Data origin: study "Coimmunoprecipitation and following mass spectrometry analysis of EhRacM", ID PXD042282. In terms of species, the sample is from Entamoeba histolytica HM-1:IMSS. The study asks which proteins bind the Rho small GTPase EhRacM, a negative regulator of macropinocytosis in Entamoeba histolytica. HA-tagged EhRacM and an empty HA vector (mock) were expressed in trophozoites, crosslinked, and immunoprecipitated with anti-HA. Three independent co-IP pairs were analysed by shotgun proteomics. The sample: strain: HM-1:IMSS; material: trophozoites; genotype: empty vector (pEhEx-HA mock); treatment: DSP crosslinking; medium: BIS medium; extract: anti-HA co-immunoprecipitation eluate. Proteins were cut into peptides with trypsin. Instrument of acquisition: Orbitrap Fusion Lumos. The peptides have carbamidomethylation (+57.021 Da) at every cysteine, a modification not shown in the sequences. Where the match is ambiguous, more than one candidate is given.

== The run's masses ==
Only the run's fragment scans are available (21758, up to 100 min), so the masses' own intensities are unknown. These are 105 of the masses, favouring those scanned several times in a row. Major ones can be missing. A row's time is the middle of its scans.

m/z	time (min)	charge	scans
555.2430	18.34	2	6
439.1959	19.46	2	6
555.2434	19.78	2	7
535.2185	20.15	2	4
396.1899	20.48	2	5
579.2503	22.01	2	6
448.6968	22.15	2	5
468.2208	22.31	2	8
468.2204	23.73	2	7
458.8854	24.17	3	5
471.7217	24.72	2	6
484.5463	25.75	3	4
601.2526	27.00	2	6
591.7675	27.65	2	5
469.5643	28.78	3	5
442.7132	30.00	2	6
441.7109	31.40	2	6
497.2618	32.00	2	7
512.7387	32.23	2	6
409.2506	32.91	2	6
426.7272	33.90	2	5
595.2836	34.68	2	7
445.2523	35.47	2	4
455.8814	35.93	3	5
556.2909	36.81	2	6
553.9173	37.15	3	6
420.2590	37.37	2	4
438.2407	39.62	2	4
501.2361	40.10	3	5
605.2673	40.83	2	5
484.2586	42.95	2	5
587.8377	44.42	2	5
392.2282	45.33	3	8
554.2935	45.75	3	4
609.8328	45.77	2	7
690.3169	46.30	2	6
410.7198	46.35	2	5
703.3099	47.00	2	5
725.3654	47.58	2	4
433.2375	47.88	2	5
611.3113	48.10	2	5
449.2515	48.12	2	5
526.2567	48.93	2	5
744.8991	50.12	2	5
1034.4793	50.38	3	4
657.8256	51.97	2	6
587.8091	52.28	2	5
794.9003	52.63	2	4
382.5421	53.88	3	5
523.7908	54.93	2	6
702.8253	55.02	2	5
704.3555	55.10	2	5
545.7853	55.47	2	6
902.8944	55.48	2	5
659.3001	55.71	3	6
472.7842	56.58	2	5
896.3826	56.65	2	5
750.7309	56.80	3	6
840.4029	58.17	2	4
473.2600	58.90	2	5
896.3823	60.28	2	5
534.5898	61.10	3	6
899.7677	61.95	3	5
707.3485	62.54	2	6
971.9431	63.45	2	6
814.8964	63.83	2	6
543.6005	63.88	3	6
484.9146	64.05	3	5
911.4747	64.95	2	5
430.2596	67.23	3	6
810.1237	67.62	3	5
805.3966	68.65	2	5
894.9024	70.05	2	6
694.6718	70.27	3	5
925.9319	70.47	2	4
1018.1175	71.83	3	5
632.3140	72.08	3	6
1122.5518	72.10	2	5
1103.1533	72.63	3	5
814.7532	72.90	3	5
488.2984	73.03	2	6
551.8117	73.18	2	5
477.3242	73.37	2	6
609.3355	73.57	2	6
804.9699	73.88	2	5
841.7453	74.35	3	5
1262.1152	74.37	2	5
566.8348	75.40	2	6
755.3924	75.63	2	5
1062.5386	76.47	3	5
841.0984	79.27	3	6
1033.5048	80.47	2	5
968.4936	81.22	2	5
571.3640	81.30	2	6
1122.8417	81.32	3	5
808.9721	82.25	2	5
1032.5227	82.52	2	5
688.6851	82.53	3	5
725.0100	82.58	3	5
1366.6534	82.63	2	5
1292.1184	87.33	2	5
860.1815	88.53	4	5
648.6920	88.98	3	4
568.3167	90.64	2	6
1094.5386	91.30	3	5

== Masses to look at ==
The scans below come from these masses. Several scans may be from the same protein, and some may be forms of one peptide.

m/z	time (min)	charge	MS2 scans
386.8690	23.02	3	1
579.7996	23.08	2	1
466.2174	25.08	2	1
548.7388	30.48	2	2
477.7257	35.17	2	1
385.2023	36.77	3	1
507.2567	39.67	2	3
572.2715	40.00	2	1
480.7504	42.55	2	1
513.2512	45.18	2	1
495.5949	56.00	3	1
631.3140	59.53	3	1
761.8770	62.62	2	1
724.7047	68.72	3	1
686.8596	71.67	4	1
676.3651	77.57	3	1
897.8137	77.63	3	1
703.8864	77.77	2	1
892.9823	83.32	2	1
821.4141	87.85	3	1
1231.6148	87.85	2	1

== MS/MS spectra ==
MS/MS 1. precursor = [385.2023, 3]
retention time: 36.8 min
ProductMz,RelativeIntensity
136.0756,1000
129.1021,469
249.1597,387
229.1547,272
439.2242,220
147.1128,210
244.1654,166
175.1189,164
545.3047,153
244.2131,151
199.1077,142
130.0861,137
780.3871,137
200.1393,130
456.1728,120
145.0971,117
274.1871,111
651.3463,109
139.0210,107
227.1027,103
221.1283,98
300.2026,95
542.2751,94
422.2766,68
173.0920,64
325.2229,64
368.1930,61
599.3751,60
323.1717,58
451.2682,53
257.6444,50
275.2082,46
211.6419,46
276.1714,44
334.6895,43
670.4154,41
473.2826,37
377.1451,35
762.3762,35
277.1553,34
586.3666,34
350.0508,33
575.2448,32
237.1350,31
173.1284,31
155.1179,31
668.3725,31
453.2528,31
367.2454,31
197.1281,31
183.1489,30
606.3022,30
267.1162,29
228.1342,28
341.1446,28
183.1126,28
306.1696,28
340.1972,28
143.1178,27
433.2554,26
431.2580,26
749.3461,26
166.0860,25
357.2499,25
Peptide: YLPENDFKK
How sure: 99%
From: Serine/threonine-protein phosphatase (EHI_147500, C4M6M6)
Matched peaks: 129.1021 y1-H2O, 130.0861 y1-NH3, 136.0756 imm(Y), 147.1128 y1, 211.6419 y3²⁺, 249.1597 a2, 275.2082 y2, 277.1553 b2, 341.1446 internal PEN, 377.1451 internal NDF, 422.2766 y3, 439.2242 y7²⁺, 456.1728 internal PEND, 651.3463 y5, 762.3762 y6-H2O, 780.3871 y6

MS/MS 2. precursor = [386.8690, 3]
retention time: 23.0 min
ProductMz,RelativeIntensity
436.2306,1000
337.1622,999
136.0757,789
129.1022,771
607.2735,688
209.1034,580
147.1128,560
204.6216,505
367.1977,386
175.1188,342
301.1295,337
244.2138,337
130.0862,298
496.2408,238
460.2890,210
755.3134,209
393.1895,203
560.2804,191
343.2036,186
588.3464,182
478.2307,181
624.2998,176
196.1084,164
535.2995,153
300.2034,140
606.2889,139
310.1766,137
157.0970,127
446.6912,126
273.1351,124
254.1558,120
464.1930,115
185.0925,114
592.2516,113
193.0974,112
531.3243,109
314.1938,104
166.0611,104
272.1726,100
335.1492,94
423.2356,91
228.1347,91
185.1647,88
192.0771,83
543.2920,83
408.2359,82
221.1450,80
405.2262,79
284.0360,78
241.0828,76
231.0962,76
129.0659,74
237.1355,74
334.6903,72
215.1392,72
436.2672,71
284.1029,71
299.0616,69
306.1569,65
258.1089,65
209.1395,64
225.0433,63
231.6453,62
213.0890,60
Peptide: AHQVVQEGYK
How sure: 99%
From: Serine/threonine-protein phosphatase (EHI_147500, C4M6M6)
Matched peaks: 129.1022 y1-H2O, 130.0862 y1-NH3, 136.0757 imm(Y), 147.1128 y1, 209.1034 b2, 228.1347 internal QV, 258.1089 internal QE, 310.1766 y2, 337.1622 b3, 367.1977 y3, 408.2359 a4, 436.2306 b4, 478.2307 y4-H2O, 496.2408 y4, 535.2995 b5, 606.2889 y5-H2O, 607.2735 y5-NH3, 624.2998 y5

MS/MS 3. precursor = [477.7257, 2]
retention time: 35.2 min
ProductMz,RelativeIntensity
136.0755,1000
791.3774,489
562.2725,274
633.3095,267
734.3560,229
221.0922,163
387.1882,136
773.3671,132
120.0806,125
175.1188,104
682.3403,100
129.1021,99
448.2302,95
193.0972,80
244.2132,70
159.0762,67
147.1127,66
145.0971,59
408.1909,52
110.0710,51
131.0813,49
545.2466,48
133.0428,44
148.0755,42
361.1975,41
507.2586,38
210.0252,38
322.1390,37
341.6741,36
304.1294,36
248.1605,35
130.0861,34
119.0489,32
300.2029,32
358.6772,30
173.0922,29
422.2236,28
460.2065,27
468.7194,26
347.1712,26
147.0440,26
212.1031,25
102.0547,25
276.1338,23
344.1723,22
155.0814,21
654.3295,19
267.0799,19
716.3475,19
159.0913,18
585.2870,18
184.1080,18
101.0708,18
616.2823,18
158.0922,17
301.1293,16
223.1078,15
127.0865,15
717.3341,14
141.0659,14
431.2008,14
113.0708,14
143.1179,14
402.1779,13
Peptide: YGTANSWR
How sure: 99%
From: Serine/threonine-protein phosphatase (EHI_147500, C4M6M6)
Matched peaks: 131.0813 internal GT-CO, 136.0755 imm(Y), 141.0659 internal GT-H2O, 145.0971 internal TA-CO, 155.0814 internal TA-H2O, 158.0922 y1-NH3, 159.0762 internal GT, 159.0913 imm(W), 173.0922 internal TA, 175.1188 y1, 193.0972 a2, 221.0922 b2, 304.1294 b3-H2O, 322.1390 b3, 344.1723 y2-NH3, 358.6772 y6-H2O²⁺, 361.1975 y2, 387.1882 y7-H2O²⁺, 431.2008 y3-NH3, 448.2302 y3, 468.7194 precursor-H2O²⁺, 545.2466 y4-NH3, 562.2725 y4, 616.2823 y5-NH3, 633.3095 y5, 716.3475 y6-H2O, 717.3341 y6-NH3, 734.3560 y6, 773.3671 y7-H2O, 791.3774 y7

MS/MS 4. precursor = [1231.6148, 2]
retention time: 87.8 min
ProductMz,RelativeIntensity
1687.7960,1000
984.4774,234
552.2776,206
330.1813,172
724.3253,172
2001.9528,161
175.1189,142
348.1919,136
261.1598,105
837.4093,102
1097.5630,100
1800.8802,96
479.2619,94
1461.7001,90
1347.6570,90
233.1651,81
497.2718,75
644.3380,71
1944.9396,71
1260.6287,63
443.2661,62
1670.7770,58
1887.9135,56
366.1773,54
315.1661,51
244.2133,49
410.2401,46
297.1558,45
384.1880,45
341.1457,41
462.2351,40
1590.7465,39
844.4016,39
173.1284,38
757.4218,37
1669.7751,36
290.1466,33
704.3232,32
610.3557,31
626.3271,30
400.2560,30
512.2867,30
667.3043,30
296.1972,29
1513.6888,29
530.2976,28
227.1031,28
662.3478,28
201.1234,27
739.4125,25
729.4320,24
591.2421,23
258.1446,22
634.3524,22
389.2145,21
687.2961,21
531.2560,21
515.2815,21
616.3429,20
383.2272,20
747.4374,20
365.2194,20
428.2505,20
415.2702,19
Peptide: LFSIGGSLPENSYIFLGDYVDR
How sure: 99%
From: Serine/threonine-protein phosphatase (EHI_147500, C4M6M6)
Matched peaks: 173.1284 internal SI-CO, 175.1189 y1, 201.1234 internal SI, 227.1031 internal PE, 233.1651 a2, 258.1446 internal SIG, 261.1598 b2, 290.1466 y2, 315.1661 internal SIGG, 330.1813 b3-H2O, 341.1457 internal PEN, 348.1919 b3, 389.2145 y3, 443.2661 b4-H2O, 552.2776 y4, 591.2421 internal PENSY, 634.3524 a7, 644.3380 b7-H2O, 662.3478 b7, 667.3043 y5, 704.3232 internal PENSYI, 724.3253 y6, 757.4218 b8-H2O, 837.4093 y7, 844.4016 y14²⁺, 984.4774 y8, 1097.5630 y9, 1260.6287 y10, 1347.6570 y11, 1461.7001 y12, 1590.7465 y13, 1669.7751 y14-H2O, 1670.7770 y14-NH3, 1687.7960 y14, 1800.8802 y15, 1887.9135 y16, 1944.9396 y17, 2001.9528 y18

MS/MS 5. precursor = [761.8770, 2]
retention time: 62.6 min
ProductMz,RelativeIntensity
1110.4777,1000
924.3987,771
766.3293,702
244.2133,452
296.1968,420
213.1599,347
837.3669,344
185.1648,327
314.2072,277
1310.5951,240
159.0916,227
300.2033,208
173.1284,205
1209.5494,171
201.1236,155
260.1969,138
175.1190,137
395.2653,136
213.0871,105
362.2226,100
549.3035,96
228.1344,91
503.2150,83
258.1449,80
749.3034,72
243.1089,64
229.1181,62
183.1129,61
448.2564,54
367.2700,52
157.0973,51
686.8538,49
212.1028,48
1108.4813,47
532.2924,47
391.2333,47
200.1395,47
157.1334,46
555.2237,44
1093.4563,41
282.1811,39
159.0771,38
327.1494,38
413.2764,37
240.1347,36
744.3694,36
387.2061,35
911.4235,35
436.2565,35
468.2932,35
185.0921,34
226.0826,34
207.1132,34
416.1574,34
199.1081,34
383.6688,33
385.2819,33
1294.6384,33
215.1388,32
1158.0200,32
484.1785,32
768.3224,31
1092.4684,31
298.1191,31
Peptide: LVTVWSAPNYCGR
How sure: 99%
From: Serine/threonine-protein phosphatase (EHI_147500, C4M6M6)
Matched peaks: 159.0771 internal SA, 159.0916 imm(W), 173.1284 internal VT-CO, 175.1190 y1, 183.1129 internal VT-H2O, 185.1648 a2, 201.1236 internal VT, 212.1028 internal PN, 213.1599 b2, 296.1968 b3-H2O, 314.2072 b3, 383.6688 y6²⁺, 385.2819 a4, 395.2653 b4-H2O, 413.2764 b4, 749.3034 y6-NH3, 766.3293 y6, 837.3669 y7, 924.3987 y8, 1092.4684 y9-H2O, 1093.4563 y9-NH3, 1110.4777 y9, 1209.5494 y10, 1310.5951 y11

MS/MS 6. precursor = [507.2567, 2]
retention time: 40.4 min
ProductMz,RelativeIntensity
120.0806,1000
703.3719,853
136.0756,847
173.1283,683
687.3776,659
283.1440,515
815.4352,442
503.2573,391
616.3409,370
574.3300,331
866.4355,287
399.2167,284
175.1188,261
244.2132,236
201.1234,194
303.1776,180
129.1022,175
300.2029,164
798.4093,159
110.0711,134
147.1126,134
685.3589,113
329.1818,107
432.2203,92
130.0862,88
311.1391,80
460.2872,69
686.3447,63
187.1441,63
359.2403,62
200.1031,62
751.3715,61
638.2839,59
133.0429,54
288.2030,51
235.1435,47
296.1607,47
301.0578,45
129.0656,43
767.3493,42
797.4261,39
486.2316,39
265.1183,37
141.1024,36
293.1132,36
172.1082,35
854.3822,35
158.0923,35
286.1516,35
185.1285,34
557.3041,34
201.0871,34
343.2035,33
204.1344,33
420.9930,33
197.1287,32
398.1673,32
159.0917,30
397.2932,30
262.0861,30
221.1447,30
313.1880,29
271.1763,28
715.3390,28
Peptide: FYENTAIR
How sure: 99%
From: RRP12 HEAT domain-containing protein (EHI_092660, C4LV26)
Matched peaks: 120.0806 imm(F), 136.0756 imm(Y), 158.0923 y1-NH3, 175.1188 y1, 185.1285 internal AI, 265.1183 internal YE-CO, 271.1763 y2-NH3, 283.1440 a2, 288.2030 y2, 293.1132 internal YE, 311.1391 b2, 359.2403 y3, 460.2872 y4, 557.3041 y5-NH3, 574.3300 y5, 685.3589 y6-H2O, 686.3447 y6-NH3, 703.3719 y6, 866.4355 y7

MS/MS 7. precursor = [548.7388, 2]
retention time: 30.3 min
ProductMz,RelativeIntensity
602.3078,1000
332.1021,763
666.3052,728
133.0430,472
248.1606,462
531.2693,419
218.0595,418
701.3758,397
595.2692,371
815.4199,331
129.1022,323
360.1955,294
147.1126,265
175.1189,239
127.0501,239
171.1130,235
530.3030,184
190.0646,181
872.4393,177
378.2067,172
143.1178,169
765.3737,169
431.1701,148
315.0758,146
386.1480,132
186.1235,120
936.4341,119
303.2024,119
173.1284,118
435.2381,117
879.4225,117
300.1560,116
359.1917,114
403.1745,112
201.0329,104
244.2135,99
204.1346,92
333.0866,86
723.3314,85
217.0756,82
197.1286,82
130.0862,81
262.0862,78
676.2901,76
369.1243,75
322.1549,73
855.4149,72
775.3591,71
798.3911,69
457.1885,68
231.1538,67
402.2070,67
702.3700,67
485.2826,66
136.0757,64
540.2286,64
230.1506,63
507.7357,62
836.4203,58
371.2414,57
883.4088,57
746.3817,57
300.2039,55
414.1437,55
Peptide: CGNVACIM[+15.9949]R
How sure: 99%
From: Serine/threonine-protein phosphatase (EHI_147500, C4M6M6)
Matched peaks: 133.0430 a1, 175.1189 y1, 190.0646 a2, 218.0595 b2, 315.0758 b3-NH3, 322.1549 y2, 332.1021 b3, 371.2414 y3-CH4SO, 403.1745 a4, 414.1437 b4-NH3, 431.1701 b4, 435.2381 y3, 531.2693 y4-CH4SO, 540.2286 precursor-NH3²⁺, 595.2692 y4, 602.3078 y5-CH4SO, 666.3052 y5, 701.3758 y6-CH4SO, 765.3737 y6, 815.4199 y7-CH4SO, 872.4393 y8-CH4SO, 879.4225 y7, 936.4341 y8

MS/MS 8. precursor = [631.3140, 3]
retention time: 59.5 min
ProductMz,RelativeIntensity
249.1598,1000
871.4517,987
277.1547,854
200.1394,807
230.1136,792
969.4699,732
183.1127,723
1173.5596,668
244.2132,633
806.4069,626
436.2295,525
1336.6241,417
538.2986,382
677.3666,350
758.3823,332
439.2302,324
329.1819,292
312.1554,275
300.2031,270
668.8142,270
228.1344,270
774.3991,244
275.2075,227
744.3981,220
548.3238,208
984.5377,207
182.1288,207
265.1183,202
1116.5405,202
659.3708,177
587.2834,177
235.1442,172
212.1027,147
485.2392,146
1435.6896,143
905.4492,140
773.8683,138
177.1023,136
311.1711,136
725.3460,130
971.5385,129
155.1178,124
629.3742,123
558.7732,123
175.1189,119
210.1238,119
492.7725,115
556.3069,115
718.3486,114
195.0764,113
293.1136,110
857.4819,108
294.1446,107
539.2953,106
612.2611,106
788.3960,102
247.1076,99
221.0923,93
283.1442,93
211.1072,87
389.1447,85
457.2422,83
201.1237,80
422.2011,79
Peptide: QVTQVYGFYEECIKK
How sure: 99%
From: Serine/threonine-protein phosphatase (EHI_147500, C4M6M6)
Matched peaks: 183.1127 internal VT-H2O, 200.1394 a2, 201.1237 internal VT, 210.1238 b2-H2O, 211.1072 b2-NH3, 212.1027 internal TQ-H2O, 221.0923 internal YG, 228.1344 b2, 230.1136 internal TQ, 265.1183 internal YE-CO, 275.2075 y2, 293.1136 internal YE, 311.1711 b3-H2O, 312.1554 b3-NH3, 329.1819 b3, 439.2302 b4-H2O, 457.2422 b4, 485.2392 y7²⁺, 538.2986 b5-H2O, 548.3238 y4, 556.3069 b5, 558.7732 y8²⁺, 587.2834 y9²⁺, 668.8142 y10²⁺, 677.3666 y5, 718.3486 y11²⁺, 758.3823 b7-H2O, 773.8683 y12-NH3²⁺, 788.3960 y6-H2O, 806.4069 y6, 905.4492 b8-H2O, 969.4699 y7, 1116.5405 y8, 1173.5596 y9, 1336.6241 y10, 1435.6896 y11

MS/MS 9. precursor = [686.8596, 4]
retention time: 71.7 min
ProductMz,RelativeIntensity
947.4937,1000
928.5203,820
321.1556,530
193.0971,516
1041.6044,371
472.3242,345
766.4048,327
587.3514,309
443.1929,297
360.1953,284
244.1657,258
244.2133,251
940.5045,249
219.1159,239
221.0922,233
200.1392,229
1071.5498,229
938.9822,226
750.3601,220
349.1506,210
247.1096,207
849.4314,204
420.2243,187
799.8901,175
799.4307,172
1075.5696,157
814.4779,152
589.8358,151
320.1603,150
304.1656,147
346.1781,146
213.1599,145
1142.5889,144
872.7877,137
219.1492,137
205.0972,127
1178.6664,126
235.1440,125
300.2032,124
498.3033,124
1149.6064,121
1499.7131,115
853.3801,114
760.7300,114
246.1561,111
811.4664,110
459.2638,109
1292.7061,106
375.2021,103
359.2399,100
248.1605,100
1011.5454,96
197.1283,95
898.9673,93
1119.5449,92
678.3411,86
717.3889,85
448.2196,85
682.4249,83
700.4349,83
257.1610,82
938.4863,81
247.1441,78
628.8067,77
Peptide: GAGYVFGAKPVEEFNHINNIDLIAR
How sure: 99%
From: Serine/threonine-protein phosphatase (EHI_147500, C4M6M6)
Matched peaks: 193.0971 internal GY-CO, 197.1283 internal PV, 200.1392 internal AK, 205.0972 internal FG, 219.1492 internal VF-CO, 221.0922 internal GY, 246.1561 y2, 247.1441 internal VF, 257.1610 internal GAK, 304.1656 internal VFG, 320.1603 internal GYV, 321.1556 a4, 349.1506 b4, 359.2399 y3, 375.2021 internal VFGA, 420.2243 a5, 448.2196 b5, 472.3242 y4, 587.3514 y5, 589.8358 y10²⁺, 682.4249 y6-H2O, 700.4349 y6, 717.3889 y19³⁺, 766.4048 y20³⁺, 799.4307 y21³⁺, 814.4779 y7, 849.4314 y14²⁺, 872.7877 y23³⁺, 898.9673 y15²⁺, 928.5203 y8, 938.4863 y16-H2O²⁺, 938.9822 y16-NH3²⁺, 947.4937 y16²⁺, 1011.5454 y17²⁺, 1041.6044 y9, 1075.5696 y19²⁺, 1178.6664 y10, 1292.7061 y11

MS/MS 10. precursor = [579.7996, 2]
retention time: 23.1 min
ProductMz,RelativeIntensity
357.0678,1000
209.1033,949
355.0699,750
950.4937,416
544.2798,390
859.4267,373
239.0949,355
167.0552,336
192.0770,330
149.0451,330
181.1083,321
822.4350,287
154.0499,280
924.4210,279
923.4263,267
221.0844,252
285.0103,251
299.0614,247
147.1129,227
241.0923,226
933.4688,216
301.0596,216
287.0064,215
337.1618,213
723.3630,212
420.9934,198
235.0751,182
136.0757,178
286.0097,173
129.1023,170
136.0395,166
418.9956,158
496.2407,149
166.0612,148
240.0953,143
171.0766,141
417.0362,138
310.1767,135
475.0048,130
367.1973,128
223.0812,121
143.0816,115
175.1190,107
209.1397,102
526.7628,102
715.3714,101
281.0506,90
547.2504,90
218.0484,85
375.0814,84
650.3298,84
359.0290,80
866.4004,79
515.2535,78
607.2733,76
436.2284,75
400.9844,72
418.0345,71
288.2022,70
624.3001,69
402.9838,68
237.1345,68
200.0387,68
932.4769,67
The same neutral mass as scan 2, at another charge and at about the same time. Recurring here: that scan's b2, b3, b4, y1, y2, y3, y4 and y5.
Peptide: AHQVVQEGYK
How sure: 99%
From: Serine/threonine-protein phosphatase (EHI_147500, C4M6M6)
Matched peaks: 129.1023 y1-H2O, 136.0757 imm(Y), 147.1129 y1, 181.1083 a2, 209.1033 b2, 310.1767 y2, 337.1618 b3, 367.1973 y3, 436.2284 b4, 496.2407 y4, 544.2798 y9²⁺, 607.2733 y5-NH3, 624.3001 y5, 723.3630 y6, 822.4350 y7, 932.4769 y8-H2O, 933.4688 y8-NH3, 950.4937 y8

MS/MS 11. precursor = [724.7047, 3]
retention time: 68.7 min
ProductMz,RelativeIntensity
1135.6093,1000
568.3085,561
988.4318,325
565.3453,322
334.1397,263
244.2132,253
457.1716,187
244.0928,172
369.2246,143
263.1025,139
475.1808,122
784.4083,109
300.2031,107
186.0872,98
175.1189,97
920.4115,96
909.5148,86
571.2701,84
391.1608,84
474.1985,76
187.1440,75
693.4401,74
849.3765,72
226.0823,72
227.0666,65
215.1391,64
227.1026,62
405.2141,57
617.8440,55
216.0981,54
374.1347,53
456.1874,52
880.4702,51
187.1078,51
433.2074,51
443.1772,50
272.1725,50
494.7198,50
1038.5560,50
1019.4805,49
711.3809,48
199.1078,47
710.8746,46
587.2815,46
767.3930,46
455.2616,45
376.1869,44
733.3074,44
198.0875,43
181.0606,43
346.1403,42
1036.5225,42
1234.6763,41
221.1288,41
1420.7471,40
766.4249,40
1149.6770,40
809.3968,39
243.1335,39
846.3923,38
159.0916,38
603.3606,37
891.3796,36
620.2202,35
Peptide: QDFTIFDAVPESEKPVPPR
How sure: 99%
From: Serine/threonine-protein phosphatase (EHI_147500, C4M6M6)
Matched peaks: 175.1189 y1, 187.1440 internal TI-CO, 199.1078 internal PE-CO, 215.1391 internal TI, 216.0981 a2, 226.0823 b2-H2O, 227.0666 b2-NH3, 227.1026 internal PE, 244.0928 b2, 263.1025 internal DF, 272.1725 y2, 334.1397 internal FDA, 369.2246 y3, 374.1347 b3-NH3, 376.1869 internal IFD, 391.1608 b3, 433.2074 internal FDAV, 443.1772 internal PESE, 455.2616 y8²⁺, 474.1985 b4-H2O, 475.1808 b4-NH3, 565.3453 y5, 568.3085 y10²⁺, 571.2701 internal PESEK, 587.2815 b5-H2O, 617.8440 y11²⁺, 693.4401 y6, 710.8746 y13²⁺, 711.3809 y13²⁺ isotope, 784.4083 y14²⁺, 849.3765 b7-H2O, 909.5148 y8, 920.4115 b8-H2O, 1019.4805 b9-H2O, 1038.5560 y9, 1135.6093 y10, 1234.6763 y11, 1420.7471 y13

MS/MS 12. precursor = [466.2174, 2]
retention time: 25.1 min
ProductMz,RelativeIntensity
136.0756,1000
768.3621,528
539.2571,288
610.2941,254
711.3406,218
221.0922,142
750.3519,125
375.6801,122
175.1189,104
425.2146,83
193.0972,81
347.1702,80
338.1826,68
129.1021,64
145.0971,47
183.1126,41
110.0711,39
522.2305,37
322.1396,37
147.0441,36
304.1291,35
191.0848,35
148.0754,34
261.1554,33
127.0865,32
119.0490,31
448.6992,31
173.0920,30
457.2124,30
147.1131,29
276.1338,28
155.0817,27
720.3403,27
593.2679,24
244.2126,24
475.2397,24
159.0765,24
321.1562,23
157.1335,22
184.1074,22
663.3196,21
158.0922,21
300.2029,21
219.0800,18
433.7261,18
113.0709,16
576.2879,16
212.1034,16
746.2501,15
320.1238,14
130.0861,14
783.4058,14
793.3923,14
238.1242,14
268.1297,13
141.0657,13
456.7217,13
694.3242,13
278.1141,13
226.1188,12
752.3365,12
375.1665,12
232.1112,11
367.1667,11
Peptide: YGTANSYR
How sure: 99%
From: a variant or close relative of Serine/threonine-protein phosphatase (EHI_147500, C4M6M6)
Matched peaks: 136.0756 imm(Y), 141.0657 internal GT-H2O, 145.0971 internal TA-CO, 155.0817 internal TA-H2O, 158.0922 y1-NH3, 159.0765 internal GT, 173.0920 internal TA, 175.1189 y1, 193.0972 a2, 221.0922 b2, 304.1291 b3-H2O, 321.1562 y2-NH3, 322.1396 b3, 338.1826 y2, 347.1702 y6-H2O²⁺, 375.1665 b4-H2O, 375.6801 y7-H2O²⁺, 425.2146 y3, 457.2124 precursor-H2O²⁺, 522.2305 y4-NH3, 539.2571 y4, 593.2679 y5-NH3, 610.2941 y5, 711.3406 y6, 750.3519 y7-H2O, 768.3621 y7

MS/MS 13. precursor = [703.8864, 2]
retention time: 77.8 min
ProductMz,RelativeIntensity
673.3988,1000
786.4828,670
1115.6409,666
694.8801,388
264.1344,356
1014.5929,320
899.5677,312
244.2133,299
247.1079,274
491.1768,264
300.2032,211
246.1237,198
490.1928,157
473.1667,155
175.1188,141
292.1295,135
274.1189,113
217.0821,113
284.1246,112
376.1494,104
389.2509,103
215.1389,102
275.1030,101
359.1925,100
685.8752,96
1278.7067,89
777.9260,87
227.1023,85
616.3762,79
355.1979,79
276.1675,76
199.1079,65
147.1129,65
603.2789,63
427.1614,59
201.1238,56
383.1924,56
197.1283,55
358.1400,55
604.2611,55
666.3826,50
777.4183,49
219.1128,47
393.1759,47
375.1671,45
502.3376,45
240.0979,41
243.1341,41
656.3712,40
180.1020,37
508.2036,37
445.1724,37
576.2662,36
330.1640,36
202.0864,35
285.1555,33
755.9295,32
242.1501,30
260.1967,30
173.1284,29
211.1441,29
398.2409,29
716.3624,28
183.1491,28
Peptide: QYTDLLGNILTR
How sure: 99%
From: RRP12 HEAT domain-containing protein (EHI_092660, C4LV26)
Matched peaks: 175.1188 y1, 197.1283 internal LT-H2O, 215.1389 internal LT, 217.0821 internal TD, 264.1344 a2, 274.1189 b2-H2O, 275.1030 b2-NH3, 276.1675 y2, 285.1555 internal LGN, 292.1295 b2, 330.1640 internal TDL, 375.1671 b3-H2O, 376.1494 b3-NH3, 389.2509 y3, 393.1759 b3, 398.2409 internal LLGN, 490.1928 b4-H2O, 491.1768 b4-NH3, 502.3376 y4, 508.2036 b4, 603.2789 b5-H2O, 604.2611 b5-NH3, 616.3762 y5, 656.3712 y6-NH3, 673.3988 y6, 694.8801 precursor-H2O²⁺, 716.3624 b6-H2O, 786.4828 y7, 899.5677 y8, 1014.5929 y9, 1115.6409 y10, 1278.7067 y11

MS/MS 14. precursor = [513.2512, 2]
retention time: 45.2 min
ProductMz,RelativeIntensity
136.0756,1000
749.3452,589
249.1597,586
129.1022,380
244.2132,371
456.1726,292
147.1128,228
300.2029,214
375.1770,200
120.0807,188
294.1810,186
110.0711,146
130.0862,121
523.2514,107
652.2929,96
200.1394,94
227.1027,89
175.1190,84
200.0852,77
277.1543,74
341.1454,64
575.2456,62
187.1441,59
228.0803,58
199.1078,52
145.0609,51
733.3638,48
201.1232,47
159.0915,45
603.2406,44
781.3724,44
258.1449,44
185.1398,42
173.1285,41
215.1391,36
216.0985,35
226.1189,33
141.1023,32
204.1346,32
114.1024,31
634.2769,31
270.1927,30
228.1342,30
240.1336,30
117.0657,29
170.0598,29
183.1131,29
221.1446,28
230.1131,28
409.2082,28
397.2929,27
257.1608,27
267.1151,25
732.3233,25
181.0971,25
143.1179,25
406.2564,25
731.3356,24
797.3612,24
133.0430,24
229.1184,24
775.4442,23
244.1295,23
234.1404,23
Compared with scan 1, this peptide measures about 128.10 Da lighter. The peaks in common include that scan's b2 and y1. Shifted by that mass, divided by the ion's charge: that scan's y3 to 294.1810 (y2 here), y5 to 523.2514 (y4 here), y6 to 652.2929 (y5 here), y7²⁺ to 375.1770 (y6²⁺ here).
Peptide: YLPENDFK
How sure: 99%
From: Serine/threonine-protein phosphatase (EHI_147500, C4M6M6)
Matched peaks: 120.0807 imm(F), 129.1022 y1-H2O, 130.0862 y1-NH3, 136.0756 imm(Y), 147.1128 y1, 199.1078 internal PE-CO, 227.1027 internal PE, 249.1597 a2, 277.1543 b2, 294.1810 y2, 341.1454 internal PEN, 375.1770 y6²⁺, 409.2082 y3, 456.1726 internal PEND, 523.2514 y4, 603.2406 internal PENDF, 634.2769 y5-H2O, 652.2929 y5, 731.3356 y6-H2O, 732.3233 b6, 749.3452 y6

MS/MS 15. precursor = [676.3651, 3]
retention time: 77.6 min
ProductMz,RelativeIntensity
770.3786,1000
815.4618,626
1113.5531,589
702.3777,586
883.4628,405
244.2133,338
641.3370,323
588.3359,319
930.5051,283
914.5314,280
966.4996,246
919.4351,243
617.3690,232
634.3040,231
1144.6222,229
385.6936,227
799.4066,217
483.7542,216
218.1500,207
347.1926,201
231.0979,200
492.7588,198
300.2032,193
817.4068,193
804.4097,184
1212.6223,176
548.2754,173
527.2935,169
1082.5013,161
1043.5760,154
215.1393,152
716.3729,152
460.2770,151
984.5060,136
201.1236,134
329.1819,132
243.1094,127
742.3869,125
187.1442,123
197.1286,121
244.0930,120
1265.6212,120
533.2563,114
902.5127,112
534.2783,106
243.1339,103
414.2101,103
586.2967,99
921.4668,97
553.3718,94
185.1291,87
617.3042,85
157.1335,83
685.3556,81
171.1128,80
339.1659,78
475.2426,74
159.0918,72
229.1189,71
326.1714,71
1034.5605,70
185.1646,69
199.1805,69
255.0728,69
Peptide: RQELNELTEVLNGALEAK
How sure: 99%
From: V-type proton ATPase subunit a (EHI_107280, C4M169)
Matched peaks: 157.1335 internal AL-CO, 185.1291 internal AL, 187.1442 internal LT-CO, 197.1286 internal LT-H2O, 201.1236 y2-NH3, 215.1393 internal LT, 218.1500 y2, 229.1189 internal EV, 231.0979 internal TE, 243.1094 internal NGA, 243.1339 internal EL, 244.0930 internal NE, 329.1819 y3-H2O, 347.1926 y3, 385.6936 b6²⁺, 414.2101 b3, 460.2770 y4, 483.7542 b8-H2O²⁺, 492.7588 b8²⁺, 527.2935 b4, 548.2754 b9-H2O²⁺, 588.3359 y6, 641.3370 b5, 685.3556 y7-NH3, 702.3777 y7, 742.3869 y14-NH3²⁺, 770.3786 b6, 815.4618 y8, 883.4628 b7, 914.5314 y9, 966.4996 b8-H2O, 984.5060 b8, 1043.5760 y10, 1113.5531 b9, 1144.6222 y11, 1212.6223 b10

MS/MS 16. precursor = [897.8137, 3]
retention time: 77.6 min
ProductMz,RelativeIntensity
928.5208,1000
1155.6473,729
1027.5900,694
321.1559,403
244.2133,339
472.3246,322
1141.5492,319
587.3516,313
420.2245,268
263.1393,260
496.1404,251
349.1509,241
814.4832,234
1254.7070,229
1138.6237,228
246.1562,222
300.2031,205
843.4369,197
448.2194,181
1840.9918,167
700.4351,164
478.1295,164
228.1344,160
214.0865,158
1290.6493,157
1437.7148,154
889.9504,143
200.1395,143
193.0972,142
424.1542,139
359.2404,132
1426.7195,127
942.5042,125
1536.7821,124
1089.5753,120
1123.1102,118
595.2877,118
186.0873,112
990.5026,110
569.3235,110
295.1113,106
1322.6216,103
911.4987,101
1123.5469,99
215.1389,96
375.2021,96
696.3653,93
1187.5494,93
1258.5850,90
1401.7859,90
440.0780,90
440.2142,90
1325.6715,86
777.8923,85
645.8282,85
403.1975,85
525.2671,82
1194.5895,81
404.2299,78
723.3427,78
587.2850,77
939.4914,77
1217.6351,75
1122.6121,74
Peptide: GAGYVFGAKPVNEFVQVNNIDLIAR
How sure: 99%
From: a variant or close relative of Serine/threonine-protein phosphatase (EHI_147500, C4M6M6)
Matched peaks: 186.0873 b3, 200.1395 internal AK, 228.1344 internal VQ, 246.1562 y2, 263.1393 internal YV, 321.1559 a4, 349.1509 b4, 359.2404 y3, 375.2021 internal FVQ, 404.2299 internal FGAK, 420.2245 a5, 440.2142 internal PVNE, 448.2194 b5, 472.3246 y4, 569.3235 y10-H2O²⁺, 587.2850 internal PVNEF, 587.3516 y5, 595.2877 b6, 645.8282 b13²⁺, 700.4351 y6, 723.3427 b8, 814.4832 y7, 911.4987 y8-NH3, 928.5208 y8, 1027.5900 y9, 1122.6121 y20²⁺, 1123.1102 y20²⁺ isotope, 1138.6237 y10-NH3, 1155.6473 y10, 1254.7070 y11, 1290.6493 b13, 1401.7859 y12, 1437.7148 b14, 1536.7821 b15, 1840.9918 y16

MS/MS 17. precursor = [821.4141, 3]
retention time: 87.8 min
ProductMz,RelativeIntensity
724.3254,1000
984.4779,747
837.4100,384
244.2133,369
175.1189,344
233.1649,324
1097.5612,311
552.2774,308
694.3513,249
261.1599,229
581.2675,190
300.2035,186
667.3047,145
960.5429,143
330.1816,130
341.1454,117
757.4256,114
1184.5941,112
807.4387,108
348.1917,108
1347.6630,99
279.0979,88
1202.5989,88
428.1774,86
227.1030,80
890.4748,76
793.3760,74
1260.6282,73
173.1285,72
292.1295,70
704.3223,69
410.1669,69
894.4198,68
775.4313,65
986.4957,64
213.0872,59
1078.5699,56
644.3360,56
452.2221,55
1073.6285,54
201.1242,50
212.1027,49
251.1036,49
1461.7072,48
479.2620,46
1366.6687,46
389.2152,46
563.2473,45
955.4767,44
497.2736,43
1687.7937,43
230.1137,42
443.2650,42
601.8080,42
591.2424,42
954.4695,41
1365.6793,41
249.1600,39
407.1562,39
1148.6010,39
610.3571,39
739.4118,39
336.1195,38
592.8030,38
The same neutral mass as scan 4, in a different charge state and at about the same time. Shared peaks include that scan's y6, y7, y8, y9, y10, y11, y12 and y14.
Peptide: LFSIGGSLPENSYIFLGDYVDR
How sure: 99%
From: Serine/threonine-protein phosphatase (EHI_147500, C4M6M6)
Matched peaks: 173.1285 internal SI-CO, 175.1189 y1, 201.1242 internal SI, 227.1030 internal PE, 233.1649 a2, 251.1036 internal SY, 261.1599 b2, 279.0979 internal DY, 330.1816 b3-H2O, 336.1195 internal GDY, 341.1454 internal PEN, 348.1917 b3, 389.2152 y3, 428.1774 internal PENS, 443.2650 b4-H2O, 552.2774 y4, 591.2424 internal PENSY, 644.3360 b7-H2O, 667.3047 y5, 704.3223 internal PENSYI, 724.3254 y6, 757.4256 b8-H2O, 775.4313 b8, 837.4100 y7, 984.4779 y8, 1097.5612 y9, 1184.5941 b12-H2O, 1202.5989 b12, 1260.6282 y10, 1347.6630 y11, 1365.6793 b13, 1461.7072 y12, 1687.7937 y14

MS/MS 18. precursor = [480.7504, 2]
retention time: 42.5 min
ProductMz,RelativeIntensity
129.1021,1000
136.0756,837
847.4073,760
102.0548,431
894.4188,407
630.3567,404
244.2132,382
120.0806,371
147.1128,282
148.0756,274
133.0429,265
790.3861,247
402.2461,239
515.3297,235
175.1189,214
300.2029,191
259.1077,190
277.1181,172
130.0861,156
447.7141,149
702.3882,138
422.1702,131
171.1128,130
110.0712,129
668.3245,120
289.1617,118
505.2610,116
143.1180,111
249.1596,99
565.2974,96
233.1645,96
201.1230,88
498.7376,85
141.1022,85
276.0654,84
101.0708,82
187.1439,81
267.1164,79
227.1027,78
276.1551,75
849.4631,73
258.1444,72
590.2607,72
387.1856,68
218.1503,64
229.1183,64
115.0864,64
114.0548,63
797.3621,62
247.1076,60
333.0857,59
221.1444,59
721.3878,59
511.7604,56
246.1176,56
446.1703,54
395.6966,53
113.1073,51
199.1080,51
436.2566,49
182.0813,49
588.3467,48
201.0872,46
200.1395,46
Peptide: LGCDIINR
How sure: 99%
From: RRP12 HEAT domain-containing protein (EHI_092660, C4LV26)
Matched peaks: 133.0429 imm(C(cam)), 143.1180 a2, 171.1128 b2, 175.1189 y1, 289.1617 y2, 333.0857 internal GCD, 387.1856 y6-NH3²⁺, 395.6966 y6²⁺, 402.2461 y3, 446.1703 b4, 515.3297 y4, 630.3567 y5, 790.3861 y6, 847.4073 y7

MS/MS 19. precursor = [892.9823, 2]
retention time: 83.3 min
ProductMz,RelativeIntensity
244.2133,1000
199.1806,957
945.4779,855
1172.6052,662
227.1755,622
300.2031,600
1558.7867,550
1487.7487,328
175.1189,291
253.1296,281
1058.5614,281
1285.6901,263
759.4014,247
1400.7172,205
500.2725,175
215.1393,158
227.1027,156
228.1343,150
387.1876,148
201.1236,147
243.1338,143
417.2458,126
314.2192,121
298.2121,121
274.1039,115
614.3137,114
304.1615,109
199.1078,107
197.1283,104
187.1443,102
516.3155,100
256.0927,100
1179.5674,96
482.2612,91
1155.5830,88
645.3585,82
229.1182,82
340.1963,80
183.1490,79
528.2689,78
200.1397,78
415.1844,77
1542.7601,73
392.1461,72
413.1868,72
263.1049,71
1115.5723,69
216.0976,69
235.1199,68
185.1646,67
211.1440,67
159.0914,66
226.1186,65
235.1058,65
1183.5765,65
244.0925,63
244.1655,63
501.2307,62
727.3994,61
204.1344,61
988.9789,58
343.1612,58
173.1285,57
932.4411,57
Peptide: LIASDINIWNEVIER
How sure: 99%
From: V-type proton ATPase subunit a (EHI_107280, C4M169)
Matched peaks: 159.0914 imm(W), 175.1189 y1, 199.1806 a2, 200.1397 internal IN-CO, 201.1236 internal DI-CO, 215.1393 internal IE-CO, 216.0976 internal NE-CO, 227.1755 b2, 228.1343 internal IN, 229.1182 internal DI, 243.1338 internal IE, 244.0925 internal NE, 256.0927 internal ASD-H2O, 274.1039 internal ASD, 298.2121 b3, 304.1615 y2, 343.1612 internal DIN, 387.1876 internal IASD, 417.2458 y3, 482.2612 b5-H2O, 500.2725 b5, 516.3155 y4, 645.3585 y5, 727.3994 b7, 759.4014 y6, 945.4779 y7, 1058.5614 y8, 1155.5830 y9-NH3, 1172.6052 y9, 1285.6901 y10, 1400.7172 y11, 1487.7487 y12, 1558.7867 y13

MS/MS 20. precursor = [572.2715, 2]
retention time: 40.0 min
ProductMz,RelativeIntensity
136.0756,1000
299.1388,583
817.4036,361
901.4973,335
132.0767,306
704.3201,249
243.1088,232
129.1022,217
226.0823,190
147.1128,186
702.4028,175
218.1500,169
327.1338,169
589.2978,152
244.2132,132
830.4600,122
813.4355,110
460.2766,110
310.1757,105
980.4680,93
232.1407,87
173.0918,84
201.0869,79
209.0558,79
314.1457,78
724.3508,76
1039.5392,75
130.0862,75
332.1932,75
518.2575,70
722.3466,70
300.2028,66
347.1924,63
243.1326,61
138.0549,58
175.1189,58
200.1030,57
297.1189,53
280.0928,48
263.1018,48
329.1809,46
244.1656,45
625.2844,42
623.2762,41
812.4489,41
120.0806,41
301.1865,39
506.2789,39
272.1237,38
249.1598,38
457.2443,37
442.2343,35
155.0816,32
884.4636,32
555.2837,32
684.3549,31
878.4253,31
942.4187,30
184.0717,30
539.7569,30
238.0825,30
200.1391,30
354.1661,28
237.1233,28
Peptide: YYLDAGENAK
How sure: 99%
From: RRP12 HEAT domain-containing protein (EHI_092660, C4LV26)
Matched peaks: 129.1022 y1-H2O, 130.0862 y1-NH3, 136.0756 imm(Y), 147.1128 y1, 200.1391 y2-H2O, 218.1500 y2, 299.1388 a2, 327.1338 b2, 332.1932 y3, 518.2575 y5, 589.2978 y6, 704.3201 y7, 817.4036 y8, 980.4680 y9
Probable second peptide in the scan: NQAQLELEAK (2+), giving 243.1088 b2, 314.1457 b3, 347.1924 y3, 460.2766 y4, 702.4028 y6, 830.4600 y7, 901.4973 y8

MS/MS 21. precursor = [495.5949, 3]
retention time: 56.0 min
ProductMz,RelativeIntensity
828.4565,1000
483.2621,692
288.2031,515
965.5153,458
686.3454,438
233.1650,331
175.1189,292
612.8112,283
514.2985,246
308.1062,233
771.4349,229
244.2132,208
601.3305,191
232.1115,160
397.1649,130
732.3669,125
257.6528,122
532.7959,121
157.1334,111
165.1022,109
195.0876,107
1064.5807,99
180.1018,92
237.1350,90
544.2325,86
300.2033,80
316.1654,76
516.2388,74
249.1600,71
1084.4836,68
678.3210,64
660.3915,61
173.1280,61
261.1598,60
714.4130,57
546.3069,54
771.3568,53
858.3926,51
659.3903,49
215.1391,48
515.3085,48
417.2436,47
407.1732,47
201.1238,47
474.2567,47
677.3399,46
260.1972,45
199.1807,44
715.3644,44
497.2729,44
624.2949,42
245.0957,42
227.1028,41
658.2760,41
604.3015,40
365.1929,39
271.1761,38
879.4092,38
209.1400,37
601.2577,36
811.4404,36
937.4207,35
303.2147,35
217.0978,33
Peptide: IFCVHGGLSPEIR
How sure: 99%
From: Serine/threonine-protein phosphatase (EHI_147500, C4M6M6)
Matched peaks: 173.1280 internal LS-CO, 175.1189 y1, 195.0876 internal HG, 201.1238 internal LS, 209.1400 internal VH-CO, 227.1028 internal PE, 233.1650 a2, 237.1350 internal VH, 257.6528 y4²⁺, 261.1598 b2, 271.1761 y2-NH3, 288.2031 y2, 308.1062 internal FC, 365.1929 internal HGGL, 397.1649 internal CVH, 407.1732 internal FCV, 417.2436 y3, 474.2567 y9-H2O²⁺, 483.2621 y9²⁺, 497.2729 y4-NH3, 514.2985 y4, 532.7959 y10²⁺, 544.2325 internal FCVH, 601.3305 y5, 604.3015 y11-NH3²⁺, 612.8112 y11²⁺, 677.3399 y12-H2O²⁺, 686.3454 y12²⁺, 714.4130 y6, 771.3568 b7, 771.4349 y7, 828.4565 y8, 965.5153 y9, 1064.5807 y10

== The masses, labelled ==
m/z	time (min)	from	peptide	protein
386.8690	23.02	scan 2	AHQVVQEGYK	Serine/threonine-protein phosphatase (C4M6M6)
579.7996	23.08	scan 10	AHQVVQEGYK	Serine/threonine-protein phosphatase (C4M6M6)
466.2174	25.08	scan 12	YGTANSYR	a variant or close relative of Serine/threonine-protein phosphatase (C4M6M6)
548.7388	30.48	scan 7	CGNVACIM[+15.9949]R	Serine/threonine-protein phosphatase (C4M6M6)
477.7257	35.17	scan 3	YGTANSWR	Serine/threonine-protein phosphatase (C4M6M6)
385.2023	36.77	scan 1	YLPENDFKK	Serine/threonine-protein phosphatase (C4M6M6)
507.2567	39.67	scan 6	FYENTAIR	RRP12 HEAT domain-containing protein (C4LV26)
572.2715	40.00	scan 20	YYLDAGENAK	RRP12 HEAT domain-containing protein (C4LV26)
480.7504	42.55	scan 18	LGCDIINR	RRP12 HEAT domain-containing protein (C4LV26)
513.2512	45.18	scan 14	YLPENDFK	Serine/threonine-protein phosphatase (C4M6M6)
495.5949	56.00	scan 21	IFCVHGGLSPEIR	Serine/threonine-protein phosphatase (C4M6M6)
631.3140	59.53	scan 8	QVTQVYGFYEECIKK	Serine/threonine-protein phosphatase (C4M6M6)
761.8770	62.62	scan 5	LVTVWSAPNYCGR	Serine/threonine-protein phosphatase (C4M6M6)
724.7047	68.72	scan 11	QDFTIFDAVPESEKPVPPR	Serine/threonine-protein phosphatase (C4M6M6)
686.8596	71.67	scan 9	GAGYVFGAKPVEEFNHINNIDLIAR	Serine/threonine-protein phosphatase (C4M6M6)
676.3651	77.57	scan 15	RQELNELTEVLNGALEAK	V-type proton ATPase subunit a (C4M169)
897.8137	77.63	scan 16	GAGYVFGAKPVNEFVQVNNIDLIAR	a variant or close relative of Serine/threonine-protein phosphatase (C4M6M6)
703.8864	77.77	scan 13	QYTDLLGNILTR	RRP12 HEAT domain-containing protein (C4LV26)
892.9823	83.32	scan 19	LIASDINIWNEVIER	V-type proton ATPase subunit a (C4M169)
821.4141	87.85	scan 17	LFSIGGSLPENSYIFLGDYVDR	Serine/threonine-protein phosphatase (C4M6M6)
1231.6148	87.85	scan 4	LFSIGGSLPENSYIFLGDYVDR	Serine/threonine-protein phosphatase (C4M6M6)

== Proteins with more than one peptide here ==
- Scans 1, 2, 3, 4, 5, 7, 8, 9, 10, 11, 12, 14, 16, 17 and 21: 13 peptides of Serine/threonine-protein phosphatase (EHI_147500, C4M6M6) or of its close relatives.
- Scans 6, 13, 18 and 20: 4 peptides of RRP12 HEAT domain-containing protein (EHI_092660, C4LV26). These scans cover residues 303-324, 390-397 and 532-539 of its 1116 residues.
- Scans 15 and 19: 2 peptides of V-type proton ATPase subunit a (EHI_107280, C4M169). These scans cover residues 250-267 and 273-287 of its 871 residues.